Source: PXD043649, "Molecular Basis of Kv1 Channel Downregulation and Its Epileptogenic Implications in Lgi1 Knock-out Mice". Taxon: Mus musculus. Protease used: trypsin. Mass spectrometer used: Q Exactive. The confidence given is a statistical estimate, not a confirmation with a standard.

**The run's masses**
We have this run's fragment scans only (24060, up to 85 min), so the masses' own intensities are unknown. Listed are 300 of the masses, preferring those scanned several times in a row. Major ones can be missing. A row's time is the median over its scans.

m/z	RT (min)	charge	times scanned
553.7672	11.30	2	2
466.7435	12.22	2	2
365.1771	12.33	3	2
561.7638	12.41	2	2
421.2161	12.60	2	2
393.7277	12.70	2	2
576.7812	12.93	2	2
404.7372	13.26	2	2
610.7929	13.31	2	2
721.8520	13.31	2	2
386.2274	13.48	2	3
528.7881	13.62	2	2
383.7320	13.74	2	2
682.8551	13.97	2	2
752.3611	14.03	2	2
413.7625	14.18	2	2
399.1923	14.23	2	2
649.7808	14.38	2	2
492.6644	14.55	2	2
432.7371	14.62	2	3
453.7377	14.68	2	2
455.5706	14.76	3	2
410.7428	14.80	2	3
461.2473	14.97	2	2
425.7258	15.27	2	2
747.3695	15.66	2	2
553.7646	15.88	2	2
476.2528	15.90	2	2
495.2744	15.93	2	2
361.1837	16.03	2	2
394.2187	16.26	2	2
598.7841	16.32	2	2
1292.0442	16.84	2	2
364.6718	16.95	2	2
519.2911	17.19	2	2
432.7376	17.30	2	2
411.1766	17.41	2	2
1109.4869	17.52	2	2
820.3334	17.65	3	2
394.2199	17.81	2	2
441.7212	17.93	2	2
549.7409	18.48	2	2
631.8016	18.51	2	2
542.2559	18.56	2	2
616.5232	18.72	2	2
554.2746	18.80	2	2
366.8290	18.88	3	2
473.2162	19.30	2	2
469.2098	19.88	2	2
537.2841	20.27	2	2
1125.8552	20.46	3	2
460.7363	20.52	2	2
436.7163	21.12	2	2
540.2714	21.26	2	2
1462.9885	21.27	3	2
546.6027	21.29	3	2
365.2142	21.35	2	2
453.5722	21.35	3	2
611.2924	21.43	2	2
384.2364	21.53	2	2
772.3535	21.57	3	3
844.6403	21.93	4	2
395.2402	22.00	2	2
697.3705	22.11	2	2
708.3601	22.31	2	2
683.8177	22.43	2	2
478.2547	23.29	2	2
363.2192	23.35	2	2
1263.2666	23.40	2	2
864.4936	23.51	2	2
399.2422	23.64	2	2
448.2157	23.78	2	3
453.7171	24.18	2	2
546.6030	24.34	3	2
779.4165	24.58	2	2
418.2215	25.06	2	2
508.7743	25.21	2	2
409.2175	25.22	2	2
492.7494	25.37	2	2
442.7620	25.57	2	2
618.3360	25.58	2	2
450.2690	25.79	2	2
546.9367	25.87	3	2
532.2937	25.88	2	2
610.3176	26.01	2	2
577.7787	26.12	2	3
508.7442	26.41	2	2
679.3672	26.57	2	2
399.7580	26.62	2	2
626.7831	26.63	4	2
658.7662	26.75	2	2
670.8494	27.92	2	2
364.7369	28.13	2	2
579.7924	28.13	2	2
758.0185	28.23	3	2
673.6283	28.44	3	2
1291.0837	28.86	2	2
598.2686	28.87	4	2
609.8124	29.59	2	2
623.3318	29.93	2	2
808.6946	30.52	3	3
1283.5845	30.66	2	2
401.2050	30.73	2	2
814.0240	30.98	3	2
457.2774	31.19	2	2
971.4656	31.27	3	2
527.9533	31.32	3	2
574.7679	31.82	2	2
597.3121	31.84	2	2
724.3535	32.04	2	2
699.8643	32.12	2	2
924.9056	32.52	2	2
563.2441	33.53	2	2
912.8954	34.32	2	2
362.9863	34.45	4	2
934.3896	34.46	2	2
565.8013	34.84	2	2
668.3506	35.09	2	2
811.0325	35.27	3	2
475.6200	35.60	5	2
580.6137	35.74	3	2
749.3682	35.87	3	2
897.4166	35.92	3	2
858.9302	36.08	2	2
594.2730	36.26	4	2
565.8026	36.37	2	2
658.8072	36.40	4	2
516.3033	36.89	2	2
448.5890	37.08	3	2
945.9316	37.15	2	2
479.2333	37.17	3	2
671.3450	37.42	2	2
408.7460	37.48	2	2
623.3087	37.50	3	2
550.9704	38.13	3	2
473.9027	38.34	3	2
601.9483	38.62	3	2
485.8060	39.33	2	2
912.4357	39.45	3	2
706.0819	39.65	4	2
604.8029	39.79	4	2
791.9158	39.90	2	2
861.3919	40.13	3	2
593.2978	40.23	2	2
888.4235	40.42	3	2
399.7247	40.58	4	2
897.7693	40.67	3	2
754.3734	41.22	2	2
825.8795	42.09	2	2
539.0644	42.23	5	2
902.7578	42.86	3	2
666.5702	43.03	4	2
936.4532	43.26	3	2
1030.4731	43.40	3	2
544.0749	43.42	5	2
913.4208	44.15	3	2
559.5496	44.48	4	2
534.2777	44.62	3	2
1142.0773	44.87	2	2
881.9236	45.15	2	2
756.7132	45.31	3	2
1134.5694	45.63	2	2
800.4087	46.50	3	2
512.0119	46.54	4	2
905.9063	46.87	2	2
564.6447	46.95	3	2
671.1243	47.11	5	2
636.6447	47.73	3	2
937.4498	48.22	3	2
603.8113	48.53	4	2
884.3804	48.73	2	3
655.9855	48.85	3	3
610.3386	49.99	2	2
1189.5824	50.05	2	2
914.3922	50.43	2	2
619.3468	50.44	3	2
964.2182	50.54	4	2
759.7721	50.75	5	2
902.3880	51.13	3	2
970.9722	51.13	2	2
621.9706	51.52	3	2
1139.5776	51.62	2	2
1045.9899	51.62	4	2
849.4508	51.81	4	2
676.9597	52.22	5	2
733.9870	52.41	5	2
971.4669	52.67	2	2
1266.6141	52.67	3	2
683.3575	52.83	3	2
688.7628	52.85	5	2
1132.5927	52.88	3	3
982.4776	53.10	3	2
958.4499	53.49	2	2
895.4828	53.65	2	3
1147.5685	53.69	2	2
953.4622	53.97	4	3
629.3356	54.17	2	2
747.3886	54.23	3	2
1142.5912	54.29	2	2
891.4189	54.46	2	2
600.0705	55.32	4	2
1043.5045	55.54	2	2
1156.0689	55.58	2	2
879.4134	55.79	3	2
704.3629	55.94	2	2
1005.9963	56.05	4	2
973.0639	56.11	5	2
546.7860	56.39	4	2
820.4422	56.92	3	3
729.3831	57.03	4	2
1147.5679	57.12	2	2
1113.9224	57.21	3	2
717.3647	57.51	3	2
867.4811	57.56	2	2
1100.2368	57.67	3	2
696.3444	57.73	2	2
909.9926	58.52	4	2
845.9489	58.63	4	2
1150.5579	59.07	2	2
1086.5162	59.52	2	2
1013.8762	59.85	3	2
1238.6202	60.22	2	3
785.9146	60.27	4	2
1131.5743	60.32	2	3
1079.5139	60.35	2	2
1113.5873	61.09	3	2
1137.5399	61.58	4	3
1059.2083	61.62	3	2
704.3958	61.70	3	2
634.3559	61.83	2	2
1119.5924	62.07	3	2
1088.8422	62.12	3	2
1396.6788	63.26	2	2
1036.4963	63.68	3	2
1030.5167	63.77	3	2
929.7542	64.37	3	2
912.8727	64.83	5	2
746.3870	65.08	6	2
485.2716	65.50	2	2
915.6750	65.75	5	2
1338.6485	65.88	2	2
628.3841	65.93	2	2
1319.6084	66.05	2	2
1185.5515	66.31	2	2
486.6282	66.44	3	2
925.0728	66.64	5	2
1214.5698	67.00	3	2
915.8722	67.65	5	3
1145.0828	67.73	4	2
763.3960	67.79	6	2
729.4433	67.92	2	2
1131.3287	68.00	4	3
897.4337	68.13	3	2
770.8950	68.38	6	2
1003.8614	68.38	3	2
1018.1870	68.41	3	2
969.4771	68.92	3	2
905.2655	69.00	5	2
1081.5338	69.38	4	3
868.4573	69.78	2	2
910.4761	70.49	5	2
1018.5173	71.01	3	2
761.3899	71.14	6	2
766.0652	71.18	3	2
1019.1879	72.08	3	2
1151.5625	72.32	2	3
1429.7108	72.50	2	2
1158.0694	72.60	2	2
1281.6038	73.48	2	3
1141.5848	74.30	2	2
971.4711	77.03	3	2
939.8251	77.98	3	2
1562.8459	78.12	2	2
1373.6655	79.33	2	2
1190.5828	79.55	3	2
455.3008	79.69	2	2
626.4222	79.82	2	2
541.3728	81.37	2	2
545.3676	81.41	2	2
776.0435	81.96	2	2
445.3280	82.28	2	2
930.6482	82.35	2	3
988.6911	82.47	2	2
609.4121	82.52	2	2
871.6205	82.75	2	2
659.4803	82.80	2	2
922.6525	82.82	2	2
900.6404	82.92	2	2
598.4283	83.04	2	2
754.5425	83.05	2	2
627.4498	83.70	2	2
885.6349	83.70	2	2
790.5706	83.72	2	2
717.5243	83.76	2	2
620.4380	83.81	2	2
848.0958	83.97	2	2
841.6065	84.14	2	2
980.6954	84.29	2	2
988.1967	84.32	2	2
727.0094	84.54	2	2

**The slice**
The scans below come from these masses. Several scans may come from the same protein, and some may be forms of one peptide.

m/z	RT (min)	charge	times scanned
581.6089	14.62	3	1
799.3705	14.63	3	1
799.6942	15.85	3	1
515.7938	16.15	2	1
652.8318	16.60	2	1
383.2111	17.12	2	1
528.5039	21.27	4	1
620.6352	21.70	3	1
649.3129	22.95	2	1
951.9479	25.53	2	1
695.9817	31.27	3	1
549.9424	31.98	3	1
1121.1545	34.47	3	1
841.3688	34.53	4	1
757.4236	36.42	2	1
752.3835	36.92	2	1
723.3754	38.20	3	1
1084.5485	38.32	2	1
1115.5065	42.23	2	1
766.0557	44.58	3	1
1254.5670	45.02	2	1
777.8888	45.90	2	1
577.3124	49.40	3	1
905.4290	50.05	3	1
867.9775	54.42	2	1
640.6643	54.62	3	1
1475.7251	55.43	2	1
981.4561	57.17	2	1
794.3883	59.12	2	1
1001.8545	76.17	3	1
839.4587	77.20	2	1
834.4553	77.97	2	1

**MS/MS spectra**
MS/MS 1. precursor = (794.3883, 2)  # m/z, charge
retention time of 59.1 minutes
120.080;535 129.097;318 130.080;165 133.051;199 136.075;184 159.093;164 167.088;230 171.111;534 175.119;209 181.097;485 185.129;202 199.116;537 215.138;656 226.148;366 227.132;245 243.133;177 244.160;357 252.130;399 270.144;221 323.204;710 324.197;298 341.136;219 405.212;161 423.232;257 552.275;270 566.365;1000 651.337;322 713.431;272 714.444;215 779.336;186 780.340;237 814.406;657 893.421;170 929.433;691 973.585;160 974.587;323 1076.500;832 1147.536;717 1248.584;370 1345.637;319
Peaks accounted for: y1 175.119, y3 423.232, y4 552.275, y5 651.337, y6 814.406, y7 929.433, y8 1076.500, y9 1147.536, y10 1248.584, y11 1345.637, b2 243.133, a2 215.138, internal PTA 270.144, imm F 120.080, imm Y 136.075
Proposed peptide: ELPTAFDYVEFTR
Conf.: near certain
From: Spectrin alpha chain, non-erythrocytic 1 (Sptan1, P16546)

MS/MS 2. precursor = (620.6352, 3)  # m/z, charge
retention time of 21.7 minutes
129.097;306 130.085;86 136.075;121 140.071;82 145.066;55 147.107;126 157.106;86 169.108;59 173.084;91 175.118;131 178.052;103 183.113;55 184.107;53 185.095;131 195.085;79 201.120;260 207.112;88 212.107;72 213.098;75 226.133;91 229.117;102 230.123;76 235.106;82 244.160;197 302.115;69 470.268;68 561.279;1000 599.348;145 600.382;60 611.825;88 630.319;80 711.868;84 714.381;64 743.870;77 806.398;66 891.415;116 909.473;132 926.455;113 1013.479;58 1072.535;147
Peaks accounted for: y8 909.473, y9 1072.535, y13++ 743.870, y1-NH3 130.085, y13-CH4SO++ 711.868, imm Y 136.075
Proposed peptide: QTGSPGM[Oxidation]IYSTR[Methyl]YGSPK
Conf.: long shot
Lower-ranked matches: QTGSP[Oxidation]GMIYSTR[Methyl]YGSPK, long shot
From: Voltage-gated potassium channel subunit beta-2 (Kcnab2, P62482), if the peptide is right

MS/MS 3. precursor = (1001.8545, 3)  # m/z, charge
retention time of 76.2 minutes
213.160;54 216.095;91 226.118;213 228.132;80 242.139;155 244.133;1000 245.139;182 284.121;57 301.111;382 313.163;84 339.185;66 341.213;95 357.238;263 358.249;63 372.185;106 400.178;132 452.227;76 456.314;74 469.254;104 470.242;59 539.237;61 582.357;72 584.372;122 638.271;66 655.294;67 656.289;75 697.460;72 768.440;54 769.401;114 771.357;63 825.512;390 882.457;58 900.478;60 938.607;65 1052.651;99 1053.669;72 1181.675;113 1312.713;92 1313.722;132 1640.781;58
Peaks accounted for: y4 456.314, y5 584.372, y6 697.460, y8 825.512, y9 938.607, y10 1052.651, y11 1181.675, y12 1312.713, b3 301.111, b4 400.178, y14-H2O++ 768.440, b7-H2O 655.294, b7-NH3 656.289, b9-NH3 882.457, a2 216.095, a4 372.185, internal IQV 341.213, y12 iso1 1313.722
Proposed peptide: NEGVSSVLLGASNAEQLMENIGAIQVLPK and a sodium ion in place of a proton (+21.982 Da), position not fixed by the fragments
Conf.: toss-up
From: Voltage-gated potassium channel subunit beta-2 (Kcnab2, P62482), if the peptide is right

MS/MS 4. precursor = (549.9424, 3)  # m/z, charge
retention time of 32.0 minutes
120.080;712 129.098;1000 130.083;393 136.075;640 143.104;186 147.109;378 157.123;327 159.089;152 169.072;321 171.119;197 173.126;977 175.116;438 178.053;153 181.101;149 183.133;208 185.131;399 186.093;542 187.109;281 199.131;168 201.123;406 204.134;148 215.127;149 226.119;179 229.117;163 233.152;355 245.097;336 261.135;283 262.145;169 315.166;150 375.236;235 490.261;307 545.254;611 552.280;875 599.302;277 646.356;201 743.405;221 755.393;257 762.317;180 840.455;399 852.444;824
Peaks accounted for: y2 204.134, y5 545.254, y7 755.393, y8 852.444, b4 552.280, y2-NH3 187.109, y3-H2O 315.166, imm Y 136.075
Proposed peptide: KYPYPM[Oxidation]PPLPDEGK
Conf.: very likely
From: Disintegrin and metalloproteinase domain-containing protein 22 (Adam22, Q9R1V6)

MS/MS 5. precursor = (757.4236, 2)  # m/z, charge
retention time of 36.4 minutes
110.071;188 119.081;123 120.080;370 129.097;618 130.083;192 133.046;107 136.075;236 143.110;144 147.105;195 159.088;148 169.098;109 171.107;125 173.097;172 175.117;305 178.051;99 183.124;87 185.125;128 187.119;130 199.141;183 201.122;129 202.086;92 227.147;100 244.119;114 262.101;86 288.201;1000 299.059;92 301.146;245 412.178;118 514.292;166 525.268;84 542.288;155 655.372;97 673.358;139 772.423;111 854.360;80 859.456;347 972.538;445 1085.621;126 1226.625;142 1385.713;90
Peaks accounted for: y1 175.117, y2 288.201, y6 673.358, y7 772.423, y8 859.456, y9 972.538, y10 1085.621, b3 301.146, b5 542.288, b6 655.372, b12 1226.625, b2-NH3 169.098, b4-NH3 412.178, a5 514.292, internal LS 201.122
Proposed peptide: KGDQILSVNGVDLR
Conf.: near certain
From: Disks large homolog 4 (Dlg4, Q62108)

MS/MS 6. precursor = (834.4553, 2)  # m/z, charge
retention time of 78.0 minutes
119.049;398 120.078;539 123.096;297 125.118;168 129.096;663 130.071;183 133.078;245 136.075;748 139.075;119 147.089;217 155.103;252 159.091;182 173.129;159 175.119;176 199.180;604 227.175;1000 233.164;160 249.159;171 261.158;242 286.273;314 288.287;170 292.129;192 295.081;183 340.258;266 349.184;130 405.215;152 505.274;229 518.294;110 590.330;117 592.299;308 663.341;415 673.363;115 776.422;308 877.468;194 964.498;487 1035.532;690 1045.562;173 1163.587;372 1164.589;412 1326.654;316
Peaks accounted for: y1 175.119, y3 349.184, y5 505.274, y6 592.299, y7 663.341, y8 776.422, b2 227.175, b3 340.258, a2 199.180, imm Y 136.075
Proposed peptide: LLIYSTSNLASGVSSR
Conf.: likely

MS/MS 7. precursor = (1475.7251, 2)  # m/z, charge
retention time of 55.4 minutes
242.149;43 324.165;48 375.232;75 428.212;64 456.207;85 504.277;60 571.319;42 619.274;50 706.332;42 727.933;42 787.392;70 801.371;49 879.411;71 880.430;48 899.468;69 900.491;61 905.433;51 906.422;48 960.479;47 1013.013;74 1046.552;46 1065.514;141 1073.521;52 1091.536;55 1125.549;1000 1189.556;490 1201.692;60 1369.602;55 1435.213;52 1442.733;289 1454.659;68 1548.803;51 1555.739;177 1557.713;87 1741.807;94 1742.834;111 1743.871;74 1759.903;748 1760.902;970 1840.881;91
Peaks accounted for: y3 375.232, y4 504.277, y10 1189.556, y13 1557.713, b2 242.149, b13 1548.803, b15 1760.902, y10-CH4SO 1125.549, b15-NH3 1743.871, b16-NH3 1840.881
Proposed peptide: LQLEYVDVVFAN[Deamidated]RPDPNTPM[Oxidation]EETVR isolated at M+1
Conf.: toss-up
Lower-ranked matches: LQLEYVDVVFANRPDPNTPM[Oxidation]EETVR isolated at M+2, long shot
From: Voltage-gated potassium channel subunit beta-2 (Kcnab2, P62482)

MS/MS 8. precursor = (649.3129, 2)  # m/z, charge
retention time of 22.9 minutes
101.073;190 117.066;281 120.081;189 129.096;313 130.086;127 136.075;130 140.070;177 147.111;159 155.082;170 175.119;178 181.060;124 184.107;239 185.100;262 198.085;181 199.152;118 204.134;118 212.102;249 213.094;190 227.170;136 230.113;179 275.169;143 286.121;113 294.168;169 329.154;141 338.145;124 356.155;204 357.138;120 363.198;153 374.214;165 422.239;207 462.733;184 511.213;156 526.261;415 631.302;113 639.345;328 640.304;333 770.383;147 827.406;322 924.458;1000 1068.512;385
Peaks accounted for: y1 175.119, y3 363.198, y4 526.261, y5 639.345, y6 770.383, y7 827.406, y8 924.458, y8++ 462.733, y10 1068.512, b2 230.113, b2-H2O 212.102, b4-H2O 356.155, b4-NH3 357.138, b6-NH3 511.213, parent-H2O++ 640.304, internal PG 155.082, internal PGM 286.121, imm Y 136.075
Proposed peptide: QTGSPGMIYSTR
Conf.: near certain
From: Voltage-gated potassium channel subunit beta-2 (Kcnab2, P62482)

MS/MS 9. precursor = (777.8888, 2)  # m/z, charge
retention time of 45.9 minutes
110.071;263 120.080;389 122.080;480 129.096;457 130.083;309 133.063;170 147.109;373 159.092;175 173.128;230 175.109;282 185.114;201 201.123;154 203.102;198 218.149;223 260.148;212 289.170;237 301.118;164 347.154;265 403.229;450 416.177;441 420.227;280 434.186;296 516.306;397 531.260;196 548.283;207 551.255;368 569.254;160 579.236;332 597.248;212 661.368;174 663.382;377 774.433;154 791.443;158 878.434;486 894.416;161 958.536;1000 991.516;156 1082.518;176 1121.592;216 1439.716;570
Peaks accounted for: no ion series assigned
Proposed peptide: unassigned

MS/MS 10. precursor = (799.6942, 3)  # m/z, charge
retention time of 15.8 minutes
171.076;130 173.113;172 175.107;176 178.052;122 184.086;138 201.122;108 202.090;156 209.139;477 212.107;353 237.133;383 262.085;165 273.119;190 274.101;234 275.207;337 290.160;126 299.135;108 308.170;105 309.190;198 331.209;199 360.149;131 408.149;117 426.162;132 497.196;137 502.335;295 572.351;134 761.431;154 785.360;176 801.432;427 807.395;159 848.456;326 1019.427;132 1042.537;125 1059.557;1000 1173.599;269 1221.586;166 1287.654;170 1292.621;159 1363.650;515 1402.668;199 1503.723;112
Peaks accounted for: y2 275.207, y4 502.335, y6 761.431, y7 848.456, y9 1059.557, y10 1173.599, y11 1287.654, y12 1402.668, y13 1503.723, b3 273.119, b4 360.149, y9-NH3 1042.537, internal PNS 299.135
Proposed peptide: TGNSTATC[Carbamidomethyl]TTN[Deamidated]NNPNSC[Carbamidomethyl]VNIKK
Conf.: likely
Lower-ranked matches: TGNSTATC[Carbamidomethyl]TTNN[Deamidated]NPNSC[Carbamidomethyl]VNIKK, long shot
From: Potassium voltage-gated channel subfamily A member 3 (Kcna3, P16390)

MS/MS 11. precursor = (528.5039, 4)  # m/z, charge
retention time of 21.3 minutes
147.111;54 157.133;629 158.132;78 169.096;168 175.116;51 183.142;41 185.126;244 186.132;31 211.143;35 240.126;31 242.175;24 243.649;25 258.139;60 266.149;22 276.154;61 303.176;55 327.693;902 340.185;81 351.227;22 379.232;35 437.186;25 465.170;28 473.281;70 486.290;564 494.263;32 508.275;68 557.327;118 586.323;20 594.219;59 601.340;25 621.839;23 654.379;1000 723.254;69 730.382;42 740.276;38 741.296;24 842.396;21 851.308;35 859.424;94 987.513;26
Peaks accounted for: y1 175.116, y2 303.176, y4 473.281, y5 601.340, y6 730.382, y7 859.424, y8 987.513, y8++ 494.263, y10++ 586.323, y11++ 621.839, y7-NH3 842.396, b4-H2O 465.170, b5-H2O 594.219, b6-H2O 723.254, b7-H2O 851.308
Proposed peptide: ETDHEEQAALKEEQGIQR
Conf.: very likely
From: Potassium voltage-gated channel subfamily A member 5 (Kcna5, Q61762)

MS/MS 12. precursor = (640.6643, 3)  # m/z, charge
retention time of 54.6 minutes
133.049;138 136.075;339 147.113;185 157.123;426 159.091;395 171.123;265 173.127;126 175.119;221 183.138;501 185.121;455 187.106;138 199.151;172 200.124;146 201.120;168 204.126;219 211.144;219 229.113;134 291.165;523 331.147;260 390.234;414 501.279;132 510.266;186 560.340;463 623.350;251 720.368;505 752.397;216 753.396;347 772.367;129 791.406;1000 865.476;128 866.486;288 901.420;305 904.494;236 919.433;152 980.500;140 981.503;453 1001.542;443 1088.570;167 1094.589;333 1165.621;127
Peaks accounted for: y1 147.113, y3 291.165, y4 390.234, y6 560.340, y7 720.368, y8 791.406, y9 904.494, y10 1001.542, y10++ 501.279, y11 1088.570, b9 919.433, y2-NH3 187.106, b9-H2O 901.420, internal PL 211.144, imm W 159.091
Proposed peptide: IGVGAM[Oxidation]TWSPLAC[Carbamidomethyl]GIVSGK
Conf.: near certain
From: Voltage-gated potassium channel subunit beta-2 (Kcnab2, P62482)
Likely also present: LALDIEIATYR, 2+, precursor 639.36. Ions: y1 175.119, y4 510.266, y5 623.350, y6 752.397, y7 865.476, y8 980.500

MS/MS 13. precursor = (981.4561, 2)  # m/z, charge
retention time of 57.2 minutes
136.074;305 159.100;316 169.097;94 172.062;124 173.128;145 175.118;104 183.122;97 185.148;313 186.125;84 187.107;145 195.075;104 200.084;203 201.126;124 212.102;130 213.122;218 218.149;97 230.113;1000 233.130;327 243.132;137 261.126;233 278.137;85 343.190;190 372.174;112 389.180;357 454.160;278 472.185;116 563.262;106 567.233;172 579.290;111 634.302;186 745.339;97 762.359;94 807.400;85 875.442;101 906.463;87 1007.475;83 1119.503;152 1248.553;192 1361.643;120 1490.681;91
Peaks accounted for: y2 218.149, y5 563.262, y6 634.302, y7 762.359, y8 875.442, y10 1119.503, y11 1248.553, y12 1361.643, y13 1490.681, b2 230.113, y2-NH3 201.126, y7-NH3 745.339, b2-H2O 212.102, internal LEE 372.174
Proposed peptide: TQLEELEDELQATEDAK
Conf.: near certain
From: Myosin-10 (Myh10, Q61879) (or a close relative)

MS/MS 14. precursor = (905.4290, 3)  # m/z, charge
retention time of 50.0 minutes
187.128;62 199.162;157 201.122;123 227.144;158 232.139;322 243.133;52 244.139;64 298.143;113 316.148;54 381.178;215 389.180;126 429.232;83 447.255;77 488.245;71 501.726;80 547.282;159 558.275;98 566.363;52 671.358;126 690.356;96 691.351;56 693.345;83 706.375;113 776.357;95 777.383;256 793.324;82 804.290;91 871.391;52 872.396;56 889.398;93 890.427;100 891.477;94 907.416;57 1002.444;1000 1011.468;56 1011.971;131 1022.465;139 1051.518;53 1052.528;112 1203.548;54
Peaks accounted for: y2 232.139, y5 547.282, y7 776.357, y9 1002.444, y9++ 501.726, y20++ 1022.465, b4 429.232, b6 671.358, internal SL 201.122, internal LE 243.133, internal LDS 316.148, internal EPPG 381.178
Proposed peptide: LLDSLEPPGEPGPSTSIPENDTVDGR + a sodium ion in place of a proton (+21.982 Da) (site open)
Conf.: toss-up
From: TFG protein (Tfg, Q9Z1A1), if the peptide is right

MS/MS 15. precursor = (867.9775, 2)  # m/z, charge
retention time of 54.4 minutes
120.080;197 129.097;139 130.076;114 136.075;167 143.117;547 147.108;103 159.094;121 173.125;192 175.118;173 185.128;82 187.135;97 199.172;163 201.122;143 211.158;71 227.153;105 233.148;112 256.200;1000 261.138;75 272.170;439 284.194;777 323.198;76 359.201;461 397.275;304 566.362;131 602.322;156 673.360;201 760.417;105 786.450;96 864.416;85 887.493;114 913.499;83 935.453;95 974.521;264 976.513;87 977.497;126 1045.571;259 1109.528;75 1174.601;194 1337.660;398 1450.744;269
Peaks accounted for: y1 175.118, y3 359.201, y6 602.322, y7 673.360, y8 786.450, b2 284.194, b3 397.275, a1 143.117, a2 256.200, internal LA 185.128, imm Y 136.075
Proposed peptide: [Carbamidomethyl]-LLIYSTSNLASGVPSR
Conf.: toss-up
From: Immunoglobulin kappa variable 4-80 (Igkv4-80, A0A075B5L7), if the peptide is right

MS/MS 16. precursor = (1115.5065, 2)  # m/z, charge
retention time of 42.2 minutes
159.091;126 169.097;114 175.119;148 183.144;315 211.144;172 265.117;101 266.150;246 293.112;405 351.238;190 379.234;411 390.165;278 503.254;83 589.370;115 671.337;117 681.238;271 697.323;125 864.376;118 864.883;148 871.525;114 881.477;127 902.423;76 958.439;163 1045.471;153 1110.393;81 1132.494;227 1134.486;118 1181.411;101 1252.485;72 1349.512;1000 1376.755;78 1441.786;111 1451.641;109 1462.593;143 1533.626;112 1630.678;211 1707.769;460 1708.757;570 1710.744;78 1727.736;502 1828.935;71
Peaks accounted for: y1 175.119, y5 681.238, y9 1110.393, y10 1181.411, y11 1252.485, y12 1349.512, y13 1462.593, y14 1533.626, y15 1630.678, y16 1727.736, y16++ 864.376, b2 293.112, b3 390.165, b4 503.254, b8 881.477, y16-NH3 1710.744, a2 265.117, internal PA 169.097, internal PL 211.144, internal PPA 266.150, internal LPPA 379.234, internal PLPPAL 589.370, y16++ iso1 864.883
Proposed peptide: YEPLPPALPAAGEQDC[Carbamidomethyl]C[Carbamidomethyl]GER
Conf.: near certain
From: Potassium voltage-gated channel subfamily A member 3 (Kcna3, P16390)

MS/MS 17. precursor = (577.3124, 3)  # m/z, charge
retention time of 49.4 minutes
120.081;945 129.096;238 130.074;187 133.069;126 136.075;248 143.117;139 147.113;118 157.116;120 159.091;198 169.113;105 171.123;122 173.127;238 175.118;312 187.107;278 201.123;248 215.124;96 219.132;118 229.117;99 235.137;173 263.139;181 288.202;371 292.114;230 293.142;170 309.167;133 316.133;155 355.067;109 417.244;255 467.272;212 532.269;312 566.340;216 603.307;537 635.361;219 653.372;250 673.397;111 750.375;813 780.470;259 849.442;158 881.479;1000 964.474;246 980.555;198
Peaks accounted for: y1 175.118, y2 288.202, y3 417.244, y4 532.269, y5 603.307, y6 750.375, y7 849.442, y8 964.474, b4 467.272, b5 566.340, b6 653.372, b8 881.479, b9 980.555, b6-H2O 635.361, internal SL-CO 173.127, internal VS 187.107, internal SL 201.123, internal LD 229.117, imm F 120.081
Proposed peptide: RPVNVSLDVFADEIR
Conf.: near certain
From: Potassium voltage-gated channel subfamily A member 5 (Kcna5, Q61762)

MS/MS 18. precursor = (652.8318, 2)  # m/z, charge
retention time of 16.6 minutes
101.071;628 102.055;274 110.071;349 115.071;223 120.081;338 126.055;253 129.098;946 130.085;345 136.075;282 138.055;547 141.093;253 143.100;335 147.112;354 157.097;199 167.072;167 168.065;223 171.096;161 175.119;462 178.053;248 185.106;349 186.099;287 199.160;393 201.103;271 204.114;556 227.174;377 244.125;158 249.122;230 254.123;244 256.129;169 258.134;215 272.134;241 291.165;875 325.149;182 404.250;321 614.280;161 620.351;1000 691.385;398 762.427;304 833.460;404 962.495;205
Peaks accounted for: y1 175.119, y6 620.351, y7 691.385, y8 762.427, y9 833.460, y10 962.495, b7 614.280, b4-H2O 325.149, a2 157.097, a3 244.125, internal PSA 256.129, imm E 102.055
Proposed peptide: SPSAEAAAPPPGPR
Conf.: very likely
From: G protein-regulated inducer of neurite outgrowth 1 (Gprin1, Q3UNH4)

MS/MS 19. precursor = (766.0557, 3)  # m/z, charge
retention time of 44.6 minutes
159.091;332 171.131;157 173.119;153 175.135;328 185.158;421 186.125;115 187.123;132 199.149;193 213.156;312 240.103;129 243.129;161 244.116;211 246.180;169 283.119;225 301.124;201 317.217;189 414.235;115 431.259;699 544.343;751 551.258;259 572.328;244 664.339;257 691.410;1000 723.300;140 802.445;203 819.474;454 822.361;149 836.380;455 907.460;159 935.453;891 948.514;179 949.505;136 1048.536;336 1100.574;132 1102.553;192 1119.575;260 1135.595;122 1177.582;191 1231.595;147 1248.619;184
Peaks accounted for: y13++ 802.445, b7 935.453, b8 1048.536, b9 1119.575, b10 1248.619, b9-NH3 1102.553, b10-NH3 1231.595, a7 907.460
Proposed peptide: QLQERLELAEQKLQQTM[Oxidation]R with a potassium ion in place of a proton (+37.956 Da) (unlocalised)
Conf.: toss-up
From: Liprin-alpha-2 (Ppfia2, Q8BSS9), if the peptide is right

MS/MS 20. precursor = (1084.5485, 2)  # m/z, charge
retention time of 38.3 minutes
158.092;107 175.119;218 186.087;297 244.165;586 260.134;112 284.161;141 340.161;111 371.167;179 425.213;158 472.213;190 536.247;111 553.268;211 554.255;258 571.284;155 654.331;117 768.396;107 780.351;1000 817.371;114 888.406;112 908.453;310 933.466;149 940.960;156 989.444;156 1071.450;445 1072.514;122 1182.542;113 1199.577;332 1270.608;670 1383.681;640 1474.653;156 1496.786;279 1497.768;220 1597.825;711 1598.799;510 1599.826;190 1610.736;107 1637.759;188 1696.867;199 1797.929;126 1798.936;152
Peaks accounted for: y1 175.119, y3 425.213, y4 554.255, y6 780.351, y7 908.453, y9 1199.577, y10 1270.608, y11 1383.681, y12 1496.786, y13 1597.825, y14 1696.867, y15 1797.929, b2 186.087, b4 371.167, b5 472.213, b6 571.284, y4-H2O 536.247, y9-NH3 1182.542, b6-H2O 553.268, b7-H2O 654.331, b8-NH3 768.396, a2 158.092, y15 iso1 1798.936
Proposed peptide: NAGQTVTIIAQYKPEEYSR
Conf.: near certain
From: Disks large homolog 4 (Dlg4, Q62108)

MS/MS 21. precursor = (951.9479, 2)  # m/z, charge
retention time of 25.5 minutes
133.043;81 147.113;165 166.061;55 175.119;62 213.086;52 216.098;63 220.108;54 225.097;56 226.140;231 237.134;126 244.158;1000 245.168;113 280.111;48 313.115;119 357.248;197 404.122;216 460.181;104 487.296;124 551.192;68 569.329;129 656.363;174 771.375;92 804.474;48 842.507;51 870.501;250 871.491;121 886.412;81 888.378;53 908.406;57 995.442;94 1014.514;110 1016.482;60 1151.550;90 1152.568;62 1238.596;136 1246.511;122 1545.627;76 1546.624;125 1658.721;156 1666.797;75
Peaks accounted for: y1 147.113, y3 357.248, y5 569.329, y6 656.363, y7 771.375, y8 886.412, y9 1014.514, y10 1151.550, y11 1238.596, b3 404.122, b4 551.192, b7 888.378, b8 1016.482, b10 1246.511, b13 1545.627, b14 1658.721, a2 216.098, imm C(cam) 133.043, b13 iso1 1546.624
Proposed peptide: NEC[Carbamidomethyl]FLSHKDDSPDLPK isolated at M+1
Conf.: very likely
From: Albumin (ALB, P02769, Bos taurus), a common contaminant

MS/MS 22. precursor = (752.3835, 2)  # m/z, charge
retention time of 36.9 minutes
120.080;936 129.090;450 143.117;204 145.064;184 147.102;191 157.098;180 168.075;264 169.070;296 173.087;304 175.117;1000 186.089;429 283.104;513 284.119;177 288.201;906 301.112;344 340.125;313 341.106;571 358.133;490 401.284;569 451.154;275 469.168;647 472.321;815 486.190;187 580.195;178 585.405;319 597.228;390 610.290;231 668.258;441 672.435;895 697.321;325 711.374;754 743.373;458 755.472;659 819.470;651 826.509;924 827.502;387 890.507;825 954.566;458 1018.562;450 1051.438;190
Peaks accounted for: y1 175.117, y2 288.201, y3 401.284, y4 472.321, y5 585.405, y6 672.435, y7 819.470, y8 890.507, y9 1018.562, b2 186.089, b3 301.112, b4 358.133, b5 486.190, y7-CH4SO 755.472, y8-CH4SO 826.509, y9-CH4SO 954.566, b2-H2O 168.075, b3-H2O 283.104, b4-H2O 340.125, b4-NH3 341.106, b5-NH3 469.168, b6-NH3 597.228, b7-NH3 668.258, parent-H2O++ 743.373
Proposed peptide: QGN[Deamidated]GQQAM[Oxidation]SLAILR
Conf.: near certain
From: Potassium voltage-gated channel subfamily A member 3 (Kcna3, P16390)

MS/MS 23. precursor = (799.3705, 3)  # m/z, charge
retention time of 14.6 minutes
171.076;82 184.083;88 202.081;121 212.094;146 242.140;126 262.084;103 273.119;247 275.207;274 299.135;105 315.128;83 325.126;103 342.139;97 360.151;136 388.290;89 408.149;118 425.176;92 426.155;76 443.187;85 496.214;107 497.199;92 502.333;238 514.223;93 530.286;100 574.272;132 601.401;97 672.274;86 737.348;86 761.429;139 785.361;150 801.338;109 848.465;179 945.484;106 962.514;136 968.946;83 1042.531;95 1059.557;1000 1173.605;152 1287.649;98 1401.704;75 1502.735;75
Peaks accounted for: y2 275.207, y3 388.290, y4 502.333, y5 601.401, y6 761.429, y7 848.465, y8 962.514, y9 1059.557, y9++ 530.286, y10 1173.605, y11 1287.649, y12 1401.704, y13 1502.735, b3 273.119, b4 360.151, y8-NH3 945.484, y9-NH3 1042.531, b4-H2O 342.139, b5-H2O 443.187, b6-H2O 514.223, internal NS 202.081, internal TC[Carbamidomethyl] 262.084, internal PNS 299.135, internal PNSC[Carbamidomethyl]VN 672.274
Proposed peptide: TGNSTATC[Carbamidomethyl]TTNNNPNSC[Carbamidomethyl]VNIKK
Conf.: near certain
From: Potassium voltage-gated channel subfamily A member 3 (Kcna3, P16390)

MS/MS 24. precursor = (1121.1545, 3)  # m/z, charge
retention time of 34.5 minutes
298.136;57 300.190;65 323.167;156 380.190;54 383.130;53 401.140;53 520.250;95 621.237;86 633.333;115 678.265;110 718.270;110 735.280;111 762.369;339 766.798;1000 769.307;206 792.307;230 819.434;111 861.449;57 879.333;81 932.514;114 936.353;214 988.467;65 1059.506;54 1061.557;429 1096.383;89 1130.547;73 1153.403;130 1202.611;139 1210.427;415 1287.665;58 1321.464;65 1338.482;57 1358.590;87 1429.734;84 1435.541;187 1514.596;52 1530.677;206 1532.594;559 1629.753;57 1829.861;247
Peaks accounted for: y6 621.237, y7 678.265, y8 735.280, y9 792.307, y10 879.333, y11 936.353, y12 1096.383, y13 1153.403, y14 1210.427, y15 1338.482, y16 1435.541, y16++ 718.270, y17 1532.594, y17++ 766.798, b3 300.190, b8 819.434, b9 932.514, b10 1061.557, b14 1429.734, b20 1829.861, y15-NH3 1321.464, internal PEA 298.136, internal PPQ 323.167, internal PPQG 380.190, internal PGDHL 520.250, internal PGDHLL 633.333
Proposed peptide: TVVPGDHLLEPEAAGGGGGDPPQGGC[Carbamidomethyl]GSGGGGGGC[Carbamidomethyl]DR
Conf.: near certain
From: Potassium voltage-gated channel subfamily A member 3 (Kcna3, P16390)

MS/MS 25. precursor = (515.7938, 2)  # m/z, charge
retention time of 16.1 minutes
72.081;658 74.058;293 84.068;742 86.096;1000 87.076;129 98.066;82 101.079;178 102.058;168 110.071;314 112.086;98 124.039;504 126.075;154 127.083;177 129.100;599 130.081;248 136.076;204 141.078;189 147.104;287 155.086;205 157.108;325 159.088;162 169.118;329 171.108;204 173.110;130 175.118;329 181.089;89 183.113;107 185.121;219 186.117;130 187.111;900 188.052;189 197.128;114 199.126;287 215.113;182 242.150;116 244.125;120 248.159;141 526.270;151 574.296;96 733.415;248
Peaks accounted for: y1 175.118, y6 733.415, y1-H2O 157.108, b2-H2O 183.113, imm L/I 86.096, imm R-NH3 112.086
Proposed peptide: SLPM[Oxidation]ALINR
Conf.: toss-up
From: Versican (Vcan, F7B6F7), if the peptide is right

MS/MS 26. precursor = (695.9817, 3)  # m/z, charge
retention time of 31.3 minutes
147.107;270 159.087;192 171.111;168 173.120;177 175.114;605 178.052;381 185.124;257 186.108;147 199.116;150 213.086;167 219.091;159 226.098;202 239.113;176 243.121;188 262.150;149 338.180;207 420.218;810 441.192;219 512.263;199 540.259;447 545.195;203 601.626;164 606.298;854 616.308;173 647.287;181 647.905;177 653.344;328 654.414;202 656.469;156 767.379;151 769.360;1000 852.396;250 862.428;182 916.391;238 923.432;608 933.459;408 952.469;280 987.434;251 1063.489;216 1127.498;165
Peaks accounted for: y2 262.150, y4 420.218, y5 606.298, y6 769.360, y7 916.391, y8 987.434, b4 441.192, b5 540.259, b6 653.344, b7 767.379, b9 952.469, y7-CH4SO 852.396, y8-CH4SO 923.432, y10-CH4SO 1127.498, a5 512.263, internal TH 239.113, internal THV 338.180
Proposed peptide: AMTHVINQGM[Oxidation]AM[Oxidation]YWGTSR
Conf.: near certain
From: Voltage-gated potassium channel subunit beta-2 (Kcnab2, P62482) (or a close relative)

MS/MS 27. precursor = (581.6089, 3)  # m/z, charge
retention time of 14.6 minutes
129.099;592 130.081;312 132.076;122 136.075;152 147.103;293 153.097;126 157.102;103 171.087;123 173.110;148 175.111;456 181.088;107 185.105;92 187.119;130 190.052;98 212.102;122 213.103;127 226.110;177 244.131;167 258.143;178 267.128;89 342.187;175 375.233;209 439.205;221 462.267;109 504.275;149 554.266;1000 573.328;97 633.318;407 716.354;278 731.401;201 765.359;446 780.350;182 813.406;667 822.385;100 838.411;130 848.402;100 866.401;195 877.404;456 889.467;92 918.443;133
Peaks accounted for: y3 375.233, y4 504.275, y5 633.318, y6 780.350, y7 877.404, y7++ 439.205, b3 342.187, b5 554.266, b7 765.359, b8 866.401, y4-NH3++ 244.131, y6-CH4SO 716.354, y7-CH4SO 813.406, b8-H2O 848.402, a8 838.411, internal PN 212.102
Proposed peptide: ANRPDPNTPM[Oxidation]EETVR
Conf.: near certain
From: Voltage-gated potassium channel subunit beta-2 (Kcnab2, P62482)

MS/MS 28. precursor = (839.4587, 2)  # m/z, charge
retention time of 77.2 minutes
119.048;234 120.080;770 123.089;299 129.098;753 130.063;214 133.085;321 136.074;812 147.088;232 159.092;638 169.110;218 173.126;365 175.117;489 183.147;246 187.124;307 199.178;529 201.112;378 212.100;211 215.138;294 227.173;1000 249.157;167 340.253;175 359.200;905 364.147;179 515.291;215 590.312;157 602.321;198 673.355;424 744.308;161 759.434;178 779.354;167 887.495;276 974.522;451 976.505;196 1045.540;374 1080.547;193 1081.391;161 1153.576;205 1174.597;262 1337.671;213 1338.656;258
Peaks accounted for: y1 175.117, y3 359.200, y5 515.291, y6 602.321, y7 673.355, y13 1338.656, b2 227.173, b3 340.253, a2 199.178, imm Y 136.074
Proposed peptide: LLIYSTSNLASGVPSR
Conf.: very likely
From: Immunoglobulin kappa variable 4-80 (Igkv4-80, A0A075B5L7)

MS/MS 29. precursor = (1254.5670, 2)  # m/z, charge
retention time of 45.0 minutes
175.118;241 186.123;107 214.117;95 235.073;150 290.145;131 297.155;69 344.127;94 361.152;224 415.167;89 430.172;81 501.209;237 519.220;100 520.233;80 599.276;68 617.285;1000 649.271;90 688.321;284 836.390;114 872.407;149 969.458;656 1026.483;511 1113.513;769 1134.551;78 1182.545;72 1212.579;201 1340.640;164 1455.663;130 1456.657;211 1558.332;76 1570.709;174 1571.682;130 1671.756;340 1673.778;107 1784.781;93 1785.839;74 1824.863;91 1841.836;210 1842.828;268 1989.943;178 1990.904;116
Peaks accounted for: y1 175.118, y2 290.145, y4 520.233, y5 617.285, y6 688.321, y8 872.407, y9 969.458, y10 1026.483, y11 1113.513, y12 1212.579, y13 1340.640, y14 1455.663, y18 1841.836, b2 214.117, b3 361.152, b5 519.220, b8 836.390, y5-H2O 599.276, b3-CH4SO 297.155, b3-NH3 344.127, b4-H2O 430.172, b5-H2O 501.209, a2 186.123, internal M[Oxidation]S 235.073, y14 iso1 1456.657, y18 iso1 1842.828
Proposed peptide: NVM[Oxidation]SAFGLTDDQVSGPPSAPTEDR isolated at M+1
Conf.: very likely
From: TFG protein (Tfg, Q9Z1A1)

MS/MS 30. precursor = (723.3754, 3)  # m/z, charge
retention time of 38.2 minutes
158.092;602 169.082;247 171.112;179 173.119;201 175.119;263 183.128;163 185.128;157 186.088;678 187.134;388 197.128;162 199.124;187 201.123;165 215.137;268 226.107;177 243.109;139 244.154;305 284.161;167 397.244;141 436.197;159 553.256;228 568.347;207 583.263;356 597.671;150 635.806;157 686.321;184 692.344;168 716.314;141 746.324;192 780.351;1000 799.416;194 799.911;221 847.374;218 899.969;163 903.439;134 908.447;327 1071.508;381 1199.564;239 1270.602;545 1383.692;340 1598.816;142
The same neutral mass as scan 20, in a different charge state and at about the same time. Recurring here: that scan's b2, y1, y6, y7, y9, y10 and y11.
Peaks accounted for: y1 175.119, y6 780.351, y7 908.447, y8 1071.508, y9 1199.564, y10 1270.602, y10++ 635.806, y11 1383.692, y11++ 692.344, y13++ 799.416, b2 186.088, b3 243.109, a2 158.092, internal IA 185.128, internal TI-H2O 197.128, internal TV 201.123, internal TI 215.137, y13++ iso1 799.911
Proposed peptide: NAGQTVTIIAQYKPEEYSR
Conf.: near certain
From: Disks large homolog 4 (Dlg4, Q62108)

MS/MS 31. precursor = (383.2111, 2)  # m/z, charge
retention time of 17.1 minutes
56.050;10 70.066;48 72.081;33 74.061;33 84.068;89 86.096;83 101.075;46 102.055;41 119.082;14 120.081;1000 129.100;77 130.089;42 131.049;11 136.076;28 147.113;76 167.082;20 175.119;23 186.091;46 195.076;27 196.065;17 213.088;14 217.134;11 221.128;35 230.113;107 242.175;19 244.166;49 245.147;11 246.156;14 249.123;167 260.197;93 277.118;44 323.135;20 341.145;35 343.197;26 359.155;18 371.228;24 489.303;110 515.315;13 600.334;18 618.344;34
Peaks accounted for: y1 147.113, y2 260.197, y5 489.303, y6 618.344, b2 277.118, y6-H2O 600.334, a2 249.123, internal AAS 230.113, internal AASI 343.197, internal EAAS 359.155, imm L/I 86.096, imm E 102.055, imm F 120.081
Proposed peptide: FEAASIK
Conf.: very likely
From: Myosin-10 (Myh10, Q61879) (or a close relative)

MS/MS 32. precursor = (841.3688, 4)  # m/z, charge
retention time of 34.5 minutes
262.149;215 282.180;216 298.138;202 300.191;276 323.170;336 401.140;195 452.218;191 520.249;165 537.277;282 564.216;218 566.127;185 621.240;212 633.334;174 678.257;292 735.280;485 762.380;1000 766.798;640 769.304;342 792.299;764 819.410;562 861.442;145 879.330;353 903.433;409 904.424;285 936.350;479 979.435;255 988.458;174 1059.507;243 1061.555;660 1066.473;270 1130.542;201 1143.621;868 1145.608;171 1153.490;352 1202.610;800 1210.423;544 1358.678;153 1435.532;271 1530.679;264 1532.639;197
Peaks accounted for: y5 564.216, y6 621.240, y7 678.257, y8 735.280, y9 792.299, y10 879.330, y11 936.350, y14 1210.423, y16 1435.532, y17++ 766.798, b3 300.191, b10 1061.555, b13 1358.678, b3-H2O 282.180, internal PEA 298.138, internal PPQ 323.170, internal PGDHL 520.249, internal PGDHLL 633.334
Proposed peptide: TVVPGDHLLEPEAAGGGGGDPPQGGC[Carbamidomethyl]GSGGGGGGC[Carbamidomethyl]DR isolated at M+1
Conf.: very likely
From: Potassium voltage-gated channel subfamily A member 3 (Kcna3, P16390)

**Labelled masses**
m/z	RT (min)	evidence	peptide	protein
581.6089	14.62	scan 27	ANRPDPNTPM[Oxidation]EETVR	Kcnab2
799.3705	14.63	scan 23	TGNSTATC[Carbamidomethyl]TTNNNPNSC[Carbamidomethyl]VNIKK	Kcna3
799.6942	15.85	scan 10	TGNSTATC[Carbamidomethyl]TTN[Deamidated]NNPNSC[Carbamidomethyl]VNIKK (site uncertain)	Kcna3
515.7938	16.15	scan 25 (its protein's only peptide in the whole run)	SLPM[Oxidation]ALINR (uncertain)	Vcan, if the peptide is right (rests on one peptide)
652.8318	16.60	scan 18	SPSAEAAAPPPGPR	Gprin1
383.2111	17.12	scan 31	FEAASIK	Myh10 (or a close relative)
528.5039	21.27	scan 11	ETDHEEQAALKEEQGIQR	Kcna5
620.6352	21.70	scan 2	QTGSPGM[Oxidation]IYSTR[Methyl]YGSPK (only a guess)	Kcnab2, if the peptide is right
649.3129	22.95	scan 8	QTGSPGMIYSTR	Kcnab2
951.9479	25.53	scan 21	NEC[Carbamidomethyl]FLSHKDDSPDLPK isolated at M+1	ALB of Bos taurus, a contaminant
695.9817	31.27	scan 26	AMTHVINQGM[Oxidation]AM[Oxidation]YWGTSR	Kcnab2 (or a close relative)
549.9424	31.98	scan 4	KYPYPM[Oxidation]PPLPDEGK	Adam22
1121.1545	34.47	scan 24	TVVPGDHLLEPEAAGGGGGDPPQGGC[Carbamidomethyl]GSGGGGGGC[Carbamidomethyl]DR	Kcna3
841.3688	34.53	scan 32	TVVPGDHLLEPEAAGGGGGDPPQGGC[Carbamidomethyl]GSGGGGGGC[Carbamidomethyl]DR isolated at M+1	Kcna3
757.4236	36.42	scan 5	KGDQILSVNGVDLR	Dlg4
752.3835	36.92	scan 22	QGN[Deamidated]GQQAM[Oxidation]SLAILR	Kcna3
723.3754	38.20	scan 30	NAGQTVTIIAQYKPEEYSR	Dlg4
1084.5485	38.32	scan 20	NAGQTVTIIAQYKPEEYSR	Dlg4
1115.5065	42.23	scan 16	YEPLPPALPAAGEQDC[Carbamidomethyl]C[Carbamidomethyl]GER	Kcna3
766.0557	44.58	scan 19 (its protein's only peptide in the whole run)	QLQERLELAEQKLQQTM[Oxidation]R with a potassium ion in place of a proton (+37.956 Da) (unlocalised) (only a guess)	Ppfia2, if the peptide is right (rests on one peptide)
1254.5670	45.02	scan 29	NVM[Oxidation]SAFGLTDDQVSGPPSAPTEDR isolated at M+1	Tfg
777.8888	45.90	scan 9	unlabelled	-
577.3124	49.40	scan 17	RPVNVSLDVFADEIR	Kcna5
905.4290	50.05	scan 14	LLDSLEPPGEPGPSTSIPENDTVDGR + a sodium ion in place of a proton (+21.982 Da) (site open) (only a guess)	Tfg, if the peptide is right
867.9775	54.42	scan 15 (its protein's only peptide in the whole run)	[Carbamidomethyl]-LLIYSTSNLASGVPSR (only a guess)	Igkv4-80, if the peptide is right (rests on one peptide)
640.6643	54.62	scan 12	IGVGAM[Oxidation]TWSPLAC[Carbamidomethyl]GIVSGK	Kcnab2
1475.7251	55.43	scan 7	LQLEYVDVVFAN[Deamidated]RPDPNTPM[Oxidation]EETVR isolated at M+1 (uncertain)	Kcnab2
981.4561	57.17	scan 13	TQLEELEDELQATEDAK	Myh10 (or a close relative)
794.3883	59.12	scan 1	ELPTAFDYVEFTR	Sptan1
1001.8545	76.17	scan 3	NEGVSSVLLGASNAEQLMENIGAIQVLPK with a sodium ion in place of a proton (+21.982 Da) (unlocalised) (only a guess)	Kcnab2, if the peptide is right
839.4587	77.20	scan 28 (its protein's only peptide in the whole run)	LLIYSTSNLASGVPSR	Igkv4-80 (rests on one peptide)
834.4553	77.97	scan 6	LLIYSTSNLASGVSSR (uncertain)	-

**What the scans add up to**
- Scans 5, 20 and 30: 2 peptides of Disks large homolog 4 (Dlg4, Q62108). These scans cover residues 355-368 and 381-399 of its 724 residues.
- Scans 7, 8, 12, 26 and 27: 5 peptides of Voltage-gated potassium channel subunit beta-2 (Kcnab2, P62482). These scans cover residues 17-28, 147-189 and 236-254 of its 367 residues. 1 of the peptides could also come from a close relative. Scans 2 and 3 may belong here too.
- Scans 10, 16, 22, 23, 24 and 32: 4 peptides of Potassium voltage-gated channel subfamily A member 3 (Kcna3, P16390). These scans cover residues 2-58, 304-317 and 502-523 of its 528 residues.
- Scans 11 and 17: 2 peptides of Potassium voltage-gated channel subfamily A member 5 (Kcna5, Q61762). These scans cover residues 178-192 and 515-532 of its 602 residues.
- Scans 13 and 31: 2 peptides of Myosin-10 (Myh10, Q61879). These scans cover residues 45-51 and 1546-1562 of its 1976 residues. Each could also come from a close relative.